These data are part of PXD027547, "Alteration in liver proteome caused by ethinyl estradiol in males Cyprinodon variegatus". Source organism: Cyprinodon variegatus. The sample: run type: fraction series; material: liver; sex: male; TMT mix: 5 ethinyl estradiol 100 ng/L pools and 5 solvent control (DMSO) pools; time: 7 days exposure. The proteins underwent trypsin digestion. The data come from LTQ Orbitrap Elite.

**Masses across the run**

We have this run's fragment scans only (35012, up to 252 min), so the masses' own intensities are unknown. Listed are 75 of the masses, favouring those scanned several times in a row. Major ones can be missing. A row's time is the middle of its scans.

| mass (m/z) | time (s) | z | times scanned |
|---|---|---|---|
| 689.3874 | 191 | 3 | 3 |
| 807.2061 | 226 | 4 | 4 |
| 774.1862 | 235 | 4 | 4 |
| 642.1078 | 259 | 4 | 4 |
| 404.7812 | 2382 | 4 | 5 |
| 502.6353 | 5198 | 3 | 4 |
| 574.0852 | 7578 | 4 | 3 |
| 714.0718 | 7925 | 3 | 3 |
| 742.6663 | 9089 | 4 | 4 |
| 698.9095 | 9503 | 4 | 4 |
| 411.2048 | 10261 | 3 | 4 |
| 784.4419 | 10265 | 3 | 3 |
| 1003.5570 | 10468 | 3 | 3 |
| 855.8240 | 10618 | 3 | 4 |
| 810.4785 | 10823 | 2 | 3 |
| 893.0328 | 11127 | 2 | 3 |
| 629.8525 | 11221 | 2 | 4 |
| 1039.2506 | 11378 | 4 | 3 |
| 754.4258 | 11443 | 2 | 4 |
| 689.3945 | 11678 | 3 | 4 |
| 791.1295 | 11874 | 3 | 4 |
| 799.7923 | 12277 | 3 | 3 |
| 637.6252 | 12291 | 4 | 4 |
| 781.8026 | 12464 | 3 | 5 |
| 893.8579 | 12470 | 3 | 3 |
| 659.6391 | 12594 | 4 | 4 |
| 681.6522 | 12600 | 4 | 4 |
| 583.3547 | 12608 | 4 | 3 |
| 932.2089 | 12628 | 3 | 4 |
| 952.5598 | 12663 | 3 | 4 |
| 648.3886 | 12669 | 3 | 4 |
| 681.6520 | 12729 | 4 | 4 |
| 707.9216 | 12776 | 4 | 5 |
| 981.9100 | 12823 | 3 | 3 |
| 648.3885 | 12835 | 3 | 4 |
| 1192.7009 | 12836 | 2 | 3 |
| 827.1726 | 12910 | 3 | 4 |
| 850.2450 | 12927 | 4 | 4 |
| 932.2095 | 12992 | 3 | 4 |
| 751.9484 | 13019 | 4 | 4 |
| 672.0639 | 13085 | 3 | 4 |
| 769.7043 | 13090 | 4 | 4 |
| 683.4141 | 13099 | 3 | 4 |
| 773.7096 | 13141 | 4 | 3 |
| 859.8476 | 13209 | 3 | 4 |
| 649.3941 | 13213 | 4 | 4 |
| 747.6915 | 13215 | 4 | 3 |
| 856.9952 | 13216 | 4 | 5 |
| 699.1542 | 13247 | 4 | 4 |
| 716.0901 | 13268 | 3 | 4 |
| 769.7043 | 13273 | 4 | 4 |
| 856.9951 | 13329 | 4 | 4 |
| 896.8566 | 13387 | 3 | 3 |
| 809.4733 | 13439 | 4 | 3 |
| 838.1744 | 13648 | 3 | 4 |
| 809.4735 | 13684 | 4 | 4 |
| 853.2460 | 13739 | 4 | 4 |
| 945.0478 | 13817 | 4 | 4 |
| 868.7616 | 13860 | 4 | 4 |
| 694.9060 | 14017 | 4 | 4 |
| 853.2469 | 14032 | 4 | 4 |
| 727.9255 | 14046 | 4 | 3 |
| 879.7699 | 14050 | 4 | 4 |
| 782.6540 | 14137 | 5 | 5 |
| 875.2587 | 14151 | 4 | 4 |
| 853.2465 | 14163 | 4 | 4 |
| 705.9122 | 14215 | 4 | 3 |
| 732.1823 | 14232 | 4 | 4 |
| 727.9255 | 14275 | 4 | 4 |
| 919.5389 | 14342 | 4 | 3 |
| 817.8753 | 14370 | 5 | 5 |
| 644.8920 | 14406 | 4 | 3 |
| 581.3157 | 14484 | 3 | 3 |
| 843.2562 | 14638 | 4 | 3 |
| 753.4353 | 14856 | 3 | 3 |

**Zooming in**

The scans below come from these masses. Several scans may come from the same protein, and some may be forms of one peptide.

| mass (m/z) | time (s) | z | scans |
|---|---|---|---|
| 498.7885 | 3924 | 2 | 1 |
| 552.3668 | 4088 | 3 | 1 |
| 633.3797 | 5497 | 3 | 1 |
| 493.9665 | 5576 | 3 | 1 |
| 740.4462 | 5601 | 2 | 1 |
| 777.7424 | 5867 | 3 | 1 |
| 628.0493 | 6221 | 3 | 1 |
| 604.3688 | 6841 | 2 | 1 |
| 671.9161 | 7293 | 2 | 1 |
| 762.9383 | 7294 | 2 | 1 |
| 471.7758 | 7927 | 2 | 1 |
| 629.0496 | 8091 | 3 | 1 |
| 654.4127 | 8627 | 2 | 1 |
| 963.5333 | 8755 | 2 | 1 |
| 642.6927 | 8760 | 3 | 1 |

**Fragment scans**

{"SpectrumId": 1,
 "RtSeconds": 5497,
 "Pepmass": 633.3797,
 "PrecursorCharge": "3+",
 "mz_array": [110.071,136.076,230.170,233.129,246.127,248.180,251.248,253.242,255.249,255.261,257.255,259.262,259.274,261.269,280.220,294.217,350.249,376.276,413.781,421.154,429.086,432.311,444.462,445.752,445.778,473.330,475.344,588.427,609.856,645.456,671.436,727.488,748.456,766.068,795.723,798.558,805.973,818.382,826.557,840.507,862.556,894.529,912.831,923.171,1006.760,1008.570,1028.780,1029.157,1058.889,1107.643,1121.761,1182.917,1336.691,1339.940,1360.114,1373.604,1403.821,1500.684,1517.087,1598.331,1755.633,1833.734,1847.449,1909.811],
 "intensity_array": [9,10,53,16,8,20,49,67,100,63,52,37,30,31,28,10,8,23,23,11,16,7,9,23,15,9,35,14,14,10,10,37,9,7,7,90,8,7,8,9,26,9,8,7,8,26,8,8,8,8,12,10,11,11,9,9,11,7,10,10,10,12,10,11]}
Peaks accounted for: {"y1+": 376.28, "y2+": 475.34, "y3+": 588.43, "y4+": 748.46, "y6+": 1008.57, "y7+": 1107.64, "b1++": 294.22, "b4++": 445.78, "b3-CH4SO+": 727.49, "b4-CH4SO+": 826.56, "immonium Y": 136.08, "cleaved tag": 230.17}
Sequences that fit:
- [+229.1629]-K[+229.1629]M[+15.9949]GVPYC[+57.0215]IVK[+229.1629] [0.90]
Source protein: 60S ribosomal protein L7a (A0A3Q2E8Q3)

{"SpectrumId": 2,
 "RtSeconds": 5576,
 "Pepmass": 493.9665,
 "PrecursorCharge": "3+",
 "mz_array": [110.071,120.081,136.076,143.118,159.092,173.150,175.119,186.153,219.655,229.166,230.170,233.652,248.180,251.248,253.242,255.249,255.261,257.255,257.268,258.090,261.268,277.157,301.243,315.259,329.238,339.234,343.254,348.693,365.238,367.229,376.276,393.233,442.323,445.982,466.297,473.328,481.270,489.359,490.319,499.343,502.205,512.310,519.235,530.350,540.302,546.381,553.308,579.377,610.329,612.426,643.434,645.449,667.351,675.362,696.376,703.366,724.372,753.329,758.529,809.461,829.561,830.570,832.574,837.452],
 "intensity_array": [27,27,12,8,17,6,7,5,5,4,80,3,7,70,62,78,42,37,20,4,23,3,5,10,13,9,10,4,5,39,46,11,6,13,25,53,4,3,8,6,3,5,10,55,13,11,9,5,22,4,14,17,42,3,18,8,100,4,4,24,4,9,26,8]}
Peaks accounted for: {"y1+": 376.28, "y2+": 473.33, "y3+": 530.35, "y4+": 643.43, "b1+": 367.23, "b2+": 553.31, "b2++": 277.16, "b3+": 610.33, "b4+": 667.35, "b5+": 724.37, "b6+": 837.45, "a1+": 339.23, "a5+": 696.38, "a6+": 809.46, "immonium H": 110.07, "immonium W": 159.09, "cleaved tag": 230.17}
Sequences that fit:
- [+229.1629]-HWGGGILGPK[+229.1629] [0.99]
Source protein: 60S ribosomal protein L7a (A0A3Q2E8Q3)

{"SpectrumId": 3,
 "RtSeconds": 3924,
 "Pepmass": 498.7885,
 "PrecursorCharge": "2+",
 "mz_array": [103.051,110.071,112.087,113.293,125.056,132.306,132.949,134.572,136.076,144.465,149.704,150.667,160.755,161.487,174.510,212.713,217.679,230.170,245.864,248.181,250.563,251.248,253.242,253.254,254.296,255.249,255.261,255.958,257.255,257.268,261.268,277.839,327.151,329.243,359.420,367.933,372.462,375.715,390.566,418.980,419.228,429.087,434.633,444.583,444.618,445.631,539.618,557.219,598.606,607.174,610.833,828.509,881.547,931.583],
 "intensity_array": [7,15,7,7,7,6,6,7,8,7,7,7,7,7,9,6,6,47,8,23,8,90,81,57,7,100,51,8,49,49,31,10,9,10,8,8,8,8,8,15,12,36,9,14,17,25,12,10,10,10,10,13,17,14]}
Peaks accounted for: none made
Sequences that fit: no confident match

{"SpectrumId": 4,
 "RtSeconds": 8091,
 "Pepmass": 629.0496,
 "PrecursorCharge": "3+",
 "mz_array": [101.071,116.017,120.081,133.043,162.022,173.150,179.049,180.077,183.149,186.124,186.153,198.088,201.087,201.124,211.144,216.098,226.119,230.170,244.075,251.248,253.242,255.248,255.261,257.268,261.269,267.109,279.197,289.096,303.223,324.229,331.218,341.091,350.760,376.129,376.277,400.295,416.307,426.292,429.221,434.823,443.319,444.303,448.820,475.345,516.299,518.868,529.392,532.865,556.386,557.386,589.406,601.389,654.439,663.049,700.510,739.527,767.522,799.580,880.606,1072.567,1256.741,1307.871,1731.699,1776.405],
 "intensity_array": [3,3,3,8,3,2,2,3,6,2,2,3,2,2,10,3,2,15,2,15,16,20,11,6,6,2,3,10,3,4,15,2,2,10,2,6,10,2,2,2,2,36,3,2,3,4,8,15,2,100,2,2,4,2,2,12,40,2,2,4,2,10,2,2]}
Peaks accounted for: {"b2+": 700.51, "b2++": 350.76, "b3+": 799.58, "b3++": 400.30, "b4++": 448.82, "b6++": 532.87, "b7++": 589.41, "y2-NH3+": 201.09, "immonium Q": 101.07, "immonium F": 120.08, "cleaved tag": 230.17}
Sequences that fit:
- [+229.1629]-LK[+229.1629]VPPAINQFTQA [0.45]
- other [0.55]
Source protein: 60S ribosomal protein L7a (A0A3Q2E8Q3), if the peptide is right

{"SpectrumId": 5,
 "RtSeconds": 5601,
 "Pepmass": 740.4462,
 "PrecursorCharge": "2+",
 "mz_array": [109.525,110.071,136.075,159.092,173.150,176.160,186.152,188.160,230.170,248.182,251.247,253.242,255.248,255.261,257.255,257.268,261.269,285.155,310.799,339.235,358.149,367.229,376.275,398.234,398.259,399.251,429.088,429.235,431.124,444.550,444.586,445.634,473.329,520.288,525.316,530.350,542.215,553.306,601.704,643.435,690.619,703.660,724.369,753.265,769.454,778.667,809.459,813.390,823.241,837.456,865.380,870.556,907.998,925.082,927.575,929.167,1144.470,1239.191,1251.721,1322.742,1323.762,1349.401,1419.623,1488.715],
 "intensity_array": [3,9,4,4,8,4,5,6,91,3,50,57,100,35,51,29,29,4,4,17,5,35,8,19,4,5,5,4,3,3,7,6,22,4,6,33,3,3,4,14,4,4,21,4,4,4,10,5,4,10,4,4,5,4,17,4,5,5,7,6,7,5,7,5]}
The same neutral mass as scan 2, in a different charge state and at about the same time. Recurring here: scan 2's b1+, b2+, b5+, b6+, y1+, y2+, y3+ and y4+.
Peaks accounted for: {"y1+": 376.28, "y2+": 473.33, "y3+": 530.35, "y4+": 643.44, "y7+": 870.56, "y8+": 927.58, "b1+": 367.23, "b2+": 553.31, "b5+": 724.37, "b6+": 837.46, "a1+": 339.24, "a2+": 525.32, "a6+": 809.46, "internal-GGGI": 285.16, "internal-WGGG": 358.15, "immonium H": 110.07, "immonium W": 159.09, "cleaved tag": 230.17}
Sequences that fit:
- [+229.1629]-HWGGGILGPK[+229.1629] [0.99]
Source protein: 60S ribosomal protein L7a (A0A3Q2E8Q3)

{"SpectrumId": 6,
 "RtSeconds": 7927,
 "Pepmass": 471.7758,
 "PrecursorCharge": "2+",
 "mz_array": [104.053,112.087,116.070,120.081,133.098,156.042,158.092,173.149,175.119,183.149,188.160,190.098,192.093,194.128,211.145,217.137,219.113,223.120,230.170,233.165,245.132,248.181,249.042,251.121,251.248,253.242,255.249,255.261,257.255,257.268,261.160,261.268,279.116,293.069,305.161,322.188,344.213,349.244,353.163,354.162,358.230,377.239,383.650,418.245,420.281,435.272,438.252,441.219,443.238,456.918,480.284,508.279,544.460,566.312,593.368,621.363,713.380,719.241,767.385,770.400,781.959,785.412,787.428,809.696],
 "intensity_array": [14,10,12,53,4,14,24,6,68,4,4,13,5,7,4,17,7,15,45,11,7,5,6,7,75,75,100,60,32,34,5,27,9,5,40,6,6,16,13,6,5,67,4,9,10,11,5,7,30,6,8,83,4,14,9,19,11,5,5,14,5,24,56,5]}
Peaks accounted for: none made
Sequences that fit: unassigned

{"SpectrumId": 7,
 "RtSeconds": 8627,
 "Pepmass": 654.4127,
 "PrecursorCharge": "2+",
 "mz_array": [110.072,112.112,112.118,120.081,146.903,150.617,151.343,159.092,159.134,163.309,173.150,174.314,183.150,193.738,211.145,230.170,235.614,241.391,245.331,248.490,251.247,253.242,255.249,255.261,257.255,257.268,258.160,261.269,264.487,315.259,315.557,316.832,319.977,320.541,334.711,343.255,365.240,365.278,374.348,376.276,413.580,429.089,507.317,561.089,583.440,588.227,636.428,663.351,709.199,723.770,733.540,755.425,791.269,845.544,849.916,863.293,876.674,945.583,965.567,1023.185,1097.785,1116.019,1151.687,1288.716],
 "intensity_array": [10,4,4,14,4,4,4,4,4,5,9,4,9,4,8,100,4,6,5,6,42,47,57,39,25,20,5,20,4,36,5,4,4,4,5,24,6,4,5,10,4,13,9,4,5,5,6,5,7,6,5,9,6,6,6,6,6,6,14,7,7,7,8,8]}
Peaks accounted for: {"y1+": 376.28, "y2+": 507.32, "y4+": 755.43, "y6+": 965.57, "b1+": 343.26, "b4-H2O+": 636.43, "a1+": 315.26, "immonium F": 120.08, "cleaved tag": 230.17}
Sequences that fit:
- [+229.1629]-LPLTFMK[+229.1629] [0.15]
- [+229.1629]-IPLTFMK[+229.1629] [0.15]
- other [0.70]
Mass alone cannot separate the I and L versions.
Source protein: Regulatory-associated protein of mTOR (A0A3Q2CKN9), if the peptide is right

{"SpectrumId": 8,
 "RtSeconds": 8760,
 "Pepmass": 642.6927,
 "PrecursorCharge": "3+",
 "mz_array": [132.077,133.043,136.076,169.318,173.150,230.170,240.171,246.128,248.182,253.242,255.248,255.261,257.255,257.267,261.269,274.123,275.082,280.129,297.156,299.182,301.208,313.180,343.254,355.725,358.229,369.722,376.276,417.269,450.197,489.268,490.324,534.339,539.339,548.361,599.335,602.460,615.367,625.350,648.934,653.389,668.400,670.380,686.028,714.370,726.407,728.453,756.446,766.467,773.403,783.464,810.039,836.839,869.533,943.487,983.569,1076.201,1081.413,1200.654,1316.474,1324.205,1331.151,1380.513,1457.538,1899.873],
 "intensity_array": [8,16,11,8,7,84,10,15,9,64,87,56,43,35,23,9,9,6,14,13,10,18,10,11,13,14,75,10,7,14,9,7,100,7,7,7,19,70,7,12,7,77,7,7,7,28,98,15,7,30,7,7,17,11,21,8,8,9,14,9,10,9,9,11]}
Peaks accounted for: {"y1+": 376.28, "y2+": 539.34, "y3+": 670.38, "y4+": 783.46, "y5+": 943.49, "b1+": 301.21, "b2+": 358.23, "b6+": 756.45, "b7+": 869.53, "b8+": 983.57, "b5-H2O+": 625.35, "a3+": 417.27, "a6+": 728.45, "immonium C(cam)": 133.04, "immonium Y": 136.08, "cleaved tag": 230.17}
Sequences that fit:
- [+229.1629]-AGSPTLLNC[+57.0215]LMYK[+229.1629] [0.99]
Source protein: Dolichyl-diphosphooligosaccharide--protein glycosyltransferase subunit STT3B (A0A3Q2G7D5)

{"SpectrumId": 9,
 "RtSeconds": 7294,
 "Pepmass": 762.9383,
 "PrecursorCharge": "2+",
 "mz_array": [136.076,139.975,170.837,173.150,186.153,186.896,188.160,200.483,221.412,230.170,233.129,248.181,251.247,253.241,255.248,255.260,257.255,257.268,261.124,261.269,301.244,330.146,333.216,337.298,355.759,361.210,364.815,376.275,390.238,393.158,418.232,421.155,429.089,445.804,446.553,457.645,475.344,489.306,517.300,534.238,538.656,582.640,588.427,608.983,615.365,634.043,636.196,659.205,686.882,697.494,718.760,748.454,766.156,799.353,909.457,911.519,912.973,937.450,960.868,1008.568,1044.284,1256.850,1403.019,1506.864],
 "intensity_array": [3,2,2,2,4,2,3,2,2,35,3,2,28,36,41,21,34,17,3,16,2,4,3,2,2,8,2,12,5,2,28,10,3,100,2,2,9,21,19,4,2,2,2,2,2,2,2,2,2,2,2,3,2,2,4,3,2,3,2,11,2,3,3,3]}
Against scan 1, the neutral mass is about 373.26 Da lighter. Shared peaks include that scan's y1+, y2+, y3+, y4+ and y6+.
Peaks accounted for: {"y1+": 376.28, "y2+": 475.34, "y3+": 588.43, "y4+": 748.45, "y5+": 911.52, "y6+": 1008.57, "b1+": 361.21, "b2+": 418.23, "b3+": 517.30, "b6+": 937.45, "a1+": 333.22, "a2+": 390.24, "a3+": 489.31, "a6+": 909.46, "internal-PYC[+57.0215]": 421.16, "internal-PYC[+57.0215]I": 534.24, "immonium Y": 136.08, "cleaved tag": 230.17}
Sequences that fit:
- [+229.1629]-MGVPYC[+57.0215]IVK[+229.1629] [0.99]
Source protein: 60S ribosomal protein L7a (A0A3Q2E8Q3)

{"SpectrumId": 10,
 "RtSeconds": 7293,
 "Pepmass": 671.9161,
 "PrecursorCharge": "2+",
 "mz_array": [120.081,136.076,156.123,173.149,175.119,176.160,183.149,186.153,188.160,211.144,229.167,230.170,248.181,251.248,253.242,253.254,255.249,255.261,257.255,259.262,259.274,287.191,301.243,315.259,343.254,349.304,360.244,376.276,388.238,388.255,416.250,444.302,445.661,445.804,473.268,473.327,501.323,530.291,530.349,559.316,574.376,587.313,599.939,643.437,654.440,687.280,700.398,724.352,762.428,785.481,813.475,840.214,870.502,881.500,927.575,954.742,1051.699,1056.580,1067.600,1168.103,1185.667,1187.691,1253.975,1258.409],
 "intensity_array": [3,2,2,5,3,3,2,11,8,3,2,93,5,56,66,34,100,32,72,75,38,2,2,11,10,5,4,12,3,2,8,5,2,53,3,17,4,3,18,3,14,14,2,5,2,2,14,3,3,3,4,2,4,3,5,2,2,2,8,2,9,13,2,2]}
Against scan 2, the neutral mass is about 137.06 Da lighter. Recurring here: scan 2's y1+, y2+, y3+ and y4+. Shifted by that mass: scan 2's b2+ to 416.25 (b1+ here), b3+ to 473.27 (b2+ here), b4+ to 530.29 (b3+ here), b5+ to 587.31 (b4+ here), b6+ to 700.40 (b5+ here).
Peaks accounted for: {"y1+": 376.28, "y2+": 473.33, "y3+": 530.35, "y4+": 643.44, "y8+": 927.58, "b1+": 416.25, "b2+": 473.27, "b3+": 530.29, "b4+": 587.31, "b5+": 700.40, "b6+": 813.48, "b7+": 870.50, "a1+": 388.26, "a4+": 559.32, "a6+": 785.48, "cleaved tag": 230.17}
Sequences that fit:
- [+229.1629]-WGGGILGPK[+229.1629] [0.90]
Source protein: 60S ribosomal protein L7a (A0A3Q2E8Q3)

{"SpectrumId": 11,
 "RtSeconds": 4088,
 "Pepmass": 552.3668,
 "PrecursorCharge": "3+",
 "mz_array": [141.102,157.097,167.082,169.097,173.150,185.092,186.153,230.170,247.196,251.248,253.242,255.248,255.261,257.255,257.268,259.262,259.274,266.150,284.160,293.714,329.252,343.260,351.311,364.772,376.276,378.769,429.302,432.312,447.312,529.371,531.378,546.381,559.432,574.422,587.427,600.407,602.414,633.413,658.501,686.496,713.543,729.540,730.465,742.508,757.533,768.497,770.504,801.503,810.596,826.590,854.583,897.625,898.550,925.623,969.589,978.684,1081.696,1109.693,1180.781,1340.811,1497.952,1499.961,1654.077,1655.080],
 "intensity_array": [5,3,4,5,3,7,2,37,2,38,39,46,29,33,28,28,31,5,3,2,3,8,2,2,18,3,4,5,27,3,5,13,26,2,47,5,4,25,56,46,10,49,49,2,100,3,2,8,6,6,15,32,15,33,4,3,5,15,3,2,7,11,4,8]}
Peaks accounted for: {"y1+": 376.28, "y2+": 447.31, "y3+": 546.38, "y4+": 633.41, "y5+": 730.47, "y6+": 801.50, "y7+": 898.55, "y8+": 969.59, "b1+": 587.43, "b2+": 686.50, "b3+": 757.53, "b4+": 854.58, "b5+": 925.62, "y2-H2O+": 429.30, "a1+": 559.43, "a2+": 658.50, "a3+": 729.54, "a4+": 826.59, "a5+": 897.63, "parent+": 1655.08, "internal-AP-CO": 141.10, "internal-PS-CO": 157.10, "internal-PS-H2O": 167.08, "internal-AP": 169.10, "internal-PS": 185.09, "internal-PAP": 266.15, "internal-PSV": 284.16, "cleaved tag": 230.17}
Sequences that fit:
- [+229.1629]-K[+229.1629]VAPAPSVAK[+229.1629] [0.99]
Source protein: 60S ribosomal protein L7a (A0A3Q2E8Q3)

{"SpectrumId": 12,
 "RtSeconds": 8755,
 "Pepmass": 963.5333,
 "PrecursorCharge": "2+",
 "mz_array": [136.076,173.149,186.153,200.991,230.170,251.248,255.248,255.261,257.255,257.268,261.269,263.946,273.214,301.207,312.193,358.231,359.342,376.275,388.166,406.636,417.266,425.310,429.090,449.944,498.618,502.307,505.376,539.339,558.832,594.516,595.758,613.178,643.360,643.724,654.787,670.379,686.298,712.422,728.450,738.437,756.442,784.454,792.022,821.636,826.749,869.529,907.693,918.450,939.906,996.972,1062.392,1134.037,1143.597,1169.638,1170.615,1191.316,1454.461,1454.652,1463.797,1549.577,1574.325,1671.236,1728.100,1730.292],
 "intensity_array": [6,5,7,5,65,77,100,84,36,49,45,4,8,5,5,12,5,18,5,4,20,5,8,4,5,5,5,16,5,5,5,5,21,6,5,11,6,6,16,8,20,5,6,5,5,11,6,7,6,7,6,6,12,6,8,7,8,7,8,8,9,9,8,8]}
Same neutral mass as scan 8, at another charge and at about the same time. The peaks in common include that scan's b1+, b2+, b6+, b7+, y1+, y2+ and y3+.
Peaks accounted for: {"y1+": 376.28, "y2+": 539.34, "y3+": 670.38, "y7+": 1170.62, "b1+": 301.21, "b2+": 358.23, "b5+": 643.36, "b6+": 756.44, "b7+": 869.53, "b9+": 1143.60, "y10-H2O+": 1463.80, "b6-H2O+": 738.44, "a1+": 273.21, "a3+": 417.27, "a6+": 728.45, "internal-PTL": 312.19, "internal-LNC[+57.0215]": 388.17, "immonium Y": 136.08, "cleaved tag": 230.17}
Sequences that fit:
- [+229.1629]-AGSPTLLNC[+57.0215]LMYK[+229.1629] [0.99]
Source protein: Dolichyl-diphosphooligosaccharide--protein glycosyltransferase subunit STT3B (A0A3Q2G7D5)

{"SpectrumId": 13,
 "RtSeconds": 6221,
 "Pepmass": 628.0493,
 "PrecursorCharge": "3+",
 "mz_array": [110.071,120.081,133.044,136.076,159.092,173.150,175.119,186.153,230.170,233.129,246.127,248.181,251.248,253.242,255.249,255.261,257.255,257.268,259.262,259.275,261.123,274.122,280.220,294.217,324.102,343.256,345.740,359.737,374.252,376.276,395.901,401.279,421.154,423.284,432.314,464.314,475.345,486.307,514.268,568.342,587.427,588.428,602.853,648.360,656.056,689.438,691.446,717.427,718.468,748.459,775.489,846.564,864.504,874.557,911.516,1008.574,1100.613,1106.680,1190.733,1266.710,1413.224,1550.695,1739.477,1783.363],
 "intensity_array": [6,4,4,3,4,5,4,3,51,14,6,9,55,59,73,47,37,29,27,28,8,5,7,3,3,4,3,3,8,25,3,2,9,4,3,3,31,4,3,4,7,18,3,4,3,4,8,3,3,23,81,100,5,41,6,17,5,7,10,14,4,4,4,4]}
Relative to scan 1, this peptide measures about 15.99 Da lighter. Shared peaks include scan 1's b1++, y1+, y2+, y3+, y4+ and y6+.
Peaks accounted for: {"y1+": 376.28, "y2+": 475.35, "y3+": 588.43, "y4+": 748.46, "y5+": 911.52, "y6+": 1008.57, "y9++": 648.36, "b1+": 587.43, "b1++": 294.22, "b2+": 718.47, "b2++": 359.74, "b3+": 775.49, "b4+": 874.56, "b5++": 486.31, "a4+": 846.56, "internal-PYC[+57.0215]": 421.15, "immonium C(cam)": 133.04, "immonium Y": 136.08, "cleaved tag": 230.17}
Sequences that fit:
- [+229.1629]-K[+229.1629]MGVPYC[+57.0215]IVK[+229.1629] [0.99]
Source protein: 60S ribosomal protein L7a (A0A3Q2E8Q3)

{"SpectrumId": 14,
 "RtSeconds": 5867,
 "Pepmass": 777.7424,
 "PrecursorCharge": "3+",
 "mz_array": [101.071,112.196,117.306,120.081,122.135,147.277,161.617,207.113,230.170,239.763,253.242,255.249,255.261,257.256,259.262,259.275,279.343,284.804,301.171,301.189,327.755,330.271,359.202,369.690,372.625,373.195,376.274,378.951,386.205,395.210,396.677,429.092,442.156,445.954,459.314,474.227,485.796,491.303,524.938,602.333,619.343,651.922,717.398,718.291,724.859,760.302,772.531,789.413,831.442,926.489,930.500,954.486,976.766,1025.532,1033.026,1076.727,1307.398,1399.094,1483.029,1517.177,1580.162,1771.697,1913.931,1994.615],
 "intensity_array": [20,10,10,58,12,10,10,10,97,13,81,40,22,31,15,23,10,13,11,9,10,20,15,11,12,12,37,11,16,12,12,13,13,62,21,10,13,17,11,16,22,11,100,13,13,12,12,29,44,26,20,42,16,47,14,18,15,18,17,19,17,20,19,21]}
Peaks accounted for: {"y1+": 376.27, "y2+": 491.30, "y4+": 717.40, "y4++": 359.20, "y5+": 831.44, "y6+": 930.50, "b2+": 459.31, "b3+": 619.34, "b6+": 954.49, "b7+": 1025.53, "y3-H2O+": 602.33, "b3-H2O++": 301.17, "b5-H2O+": 789.41, "b5-H2O++": 395.21, "a1+": 330.27, "immonium Q": 101.07, "immonium F": 120.08, "cleaved tag": 230.17}
Sequences that fit:
- K[+229.1629]TC[+57.0215]TSFAFTQVNPEDK[+229.1629] [0.98]
Source protein: 60S ribosomal protein L7a (A0A3Q2E8Q3)

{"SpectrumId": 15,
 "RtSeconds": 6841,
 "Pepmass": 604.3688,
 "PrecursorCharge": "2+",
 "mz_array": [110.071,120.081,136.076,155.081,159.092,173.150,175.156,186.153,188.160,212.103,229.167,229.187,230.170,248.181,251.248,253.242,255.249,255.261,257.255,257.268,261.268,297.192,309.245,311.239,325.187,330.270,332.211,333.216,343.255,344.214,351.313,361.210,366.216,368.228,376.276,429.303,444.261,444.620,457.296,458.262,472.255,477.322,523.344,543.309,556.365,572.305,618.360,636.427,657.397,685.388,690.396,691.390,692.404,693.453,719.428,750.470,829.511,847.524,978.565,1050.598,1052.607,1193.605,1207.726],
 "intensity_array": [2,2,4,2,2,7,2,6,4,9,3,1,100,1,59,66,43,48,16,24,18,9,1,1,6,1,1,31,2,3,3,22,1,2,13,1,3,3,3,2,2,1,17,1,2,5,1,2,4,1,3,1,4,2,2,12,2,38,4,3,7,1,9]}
Peaks accounted for: {"y1+": 376.28, "y2+": 523.34, "y3+": 636.43, "y4+": 693.45, "y5+": 750.47, "y6+": 847.52, "b1+": 361.21, "b2+": 458.26, "b4+": 572.31, "b5+": 685.39, "a1+": 333.22, "a5+": 657.40, "parent+": 1207.73, "internal-PGG": 212.10, "internal-PGGI": 325.19, "internal-PGGIF": 472.26, "immonium F": 120.08, "cleaved tag": 230.17}
Sequences that fit:
- [+229.1629]-MPGGIFK[+229.1629] [0.99]
Source protein: Cystatin-like (A0A3Q2DQA3)

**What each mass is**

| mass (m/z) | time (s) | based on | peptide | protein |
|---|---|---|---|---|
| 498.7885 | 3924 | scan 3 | unknown | - |
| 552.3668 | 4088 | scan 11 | [+229.1629]-K[+229.1629]VAPAPSVAK[+229.1629] | 60S ribosomal protein L7a (A0A3Q2E8Q3) |
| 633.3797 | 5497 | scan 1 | [+229.1629]-K[+229.1629]M[+15.9949]GVPYC[+57.0215]IVK[+229.1629] | 60S ribosomal protein L7a (A0A3Q2E8Q3) |
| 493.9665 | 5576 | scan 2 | [+229.1629]-HWGGGILGPK[+229.1629] | 60S ribosomal protein L7a (A0A3Q2E8Q3) |
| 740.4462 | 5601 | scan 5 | [+229.1629]-HWGGGILGPK[+229.1629] | 60S ribosomal protein L7a (A0A3Q2E8Q3) |
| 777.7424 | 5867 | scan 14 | K[+229.1629]TC[+57.0215]TSFAFTQVNPEDK[+229.1629] | 60S ribosomal protein L7a (A0A3Q2E8Q3) |
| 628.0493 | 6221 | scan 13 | [+229.1629]-K[+229.1629]MGVPYC[+57.0215]IVK[+229.1629] | 60S ribosomal protein L7a (A0A3Q2E8Q3) |
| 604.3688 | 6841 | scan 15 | [+229.1629]-MPGGIFK[+229.1629] | Cystatin-like (A0A3Q2DQA3) |
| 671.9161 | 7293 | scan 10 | [+229.1629]-WGGGILGPK[+229.1629] | 60S ribosomal protein L7a (A0A3Q2E8Q3) |
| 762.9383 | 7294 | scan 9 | [+229.1629]-MGVPYC[+57.0215]IVK[+229.1629] | 60S ribosomal protein L7a (A0A3Q2E8Q3) |
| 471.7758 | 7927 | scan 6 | unknown | - |
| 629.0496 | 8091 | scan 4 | [+229.1629]-LK[+229.1629]VPPAINQFTQA (only a guess) | 60S ribosomal protein L7a (A0A3Q2E8Q3), if the peptide is right |
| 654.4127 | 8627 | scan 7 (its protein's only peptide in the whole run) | [+229.1629]-LPLTFMK[+229.1629] (only a guess) | Regulatory-associated protein of mTOR (A0A3Q2CKN9), if the peptide is right (rests on one peptide) |
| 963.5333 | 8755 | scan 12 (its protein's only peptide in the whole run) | [+229.1629]-AGSPTLLNC[+57.0215]LMYK[+229.1629] | Dolichyl-diphosphooligosaccharide--protein glycosyltransferase subunit STT3B (A0A3Q2G7D5) (rests on one peptide) |
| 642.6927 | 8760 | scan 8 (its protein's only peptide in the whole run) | [+229.1629]-AGSPTLLNC[+57.0215]LMYK[+229.1629] | Dolichyl-diphosphooligosaccharide--protein glycosyltransferase subunit STT3B (A0A3Q2G7D5) (rests on one peptide) |

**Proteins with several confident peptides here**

- Scans 1, 2, 5, 9, 10, 11, 13 and 14: 6 peptides of 60S ribosomal protein L7a (A0A3Q2E8Q3). These scans cover residues 19-28, 184-193, 205-220 and 244-253 of its 274 residues. Scan 4 may belong here too.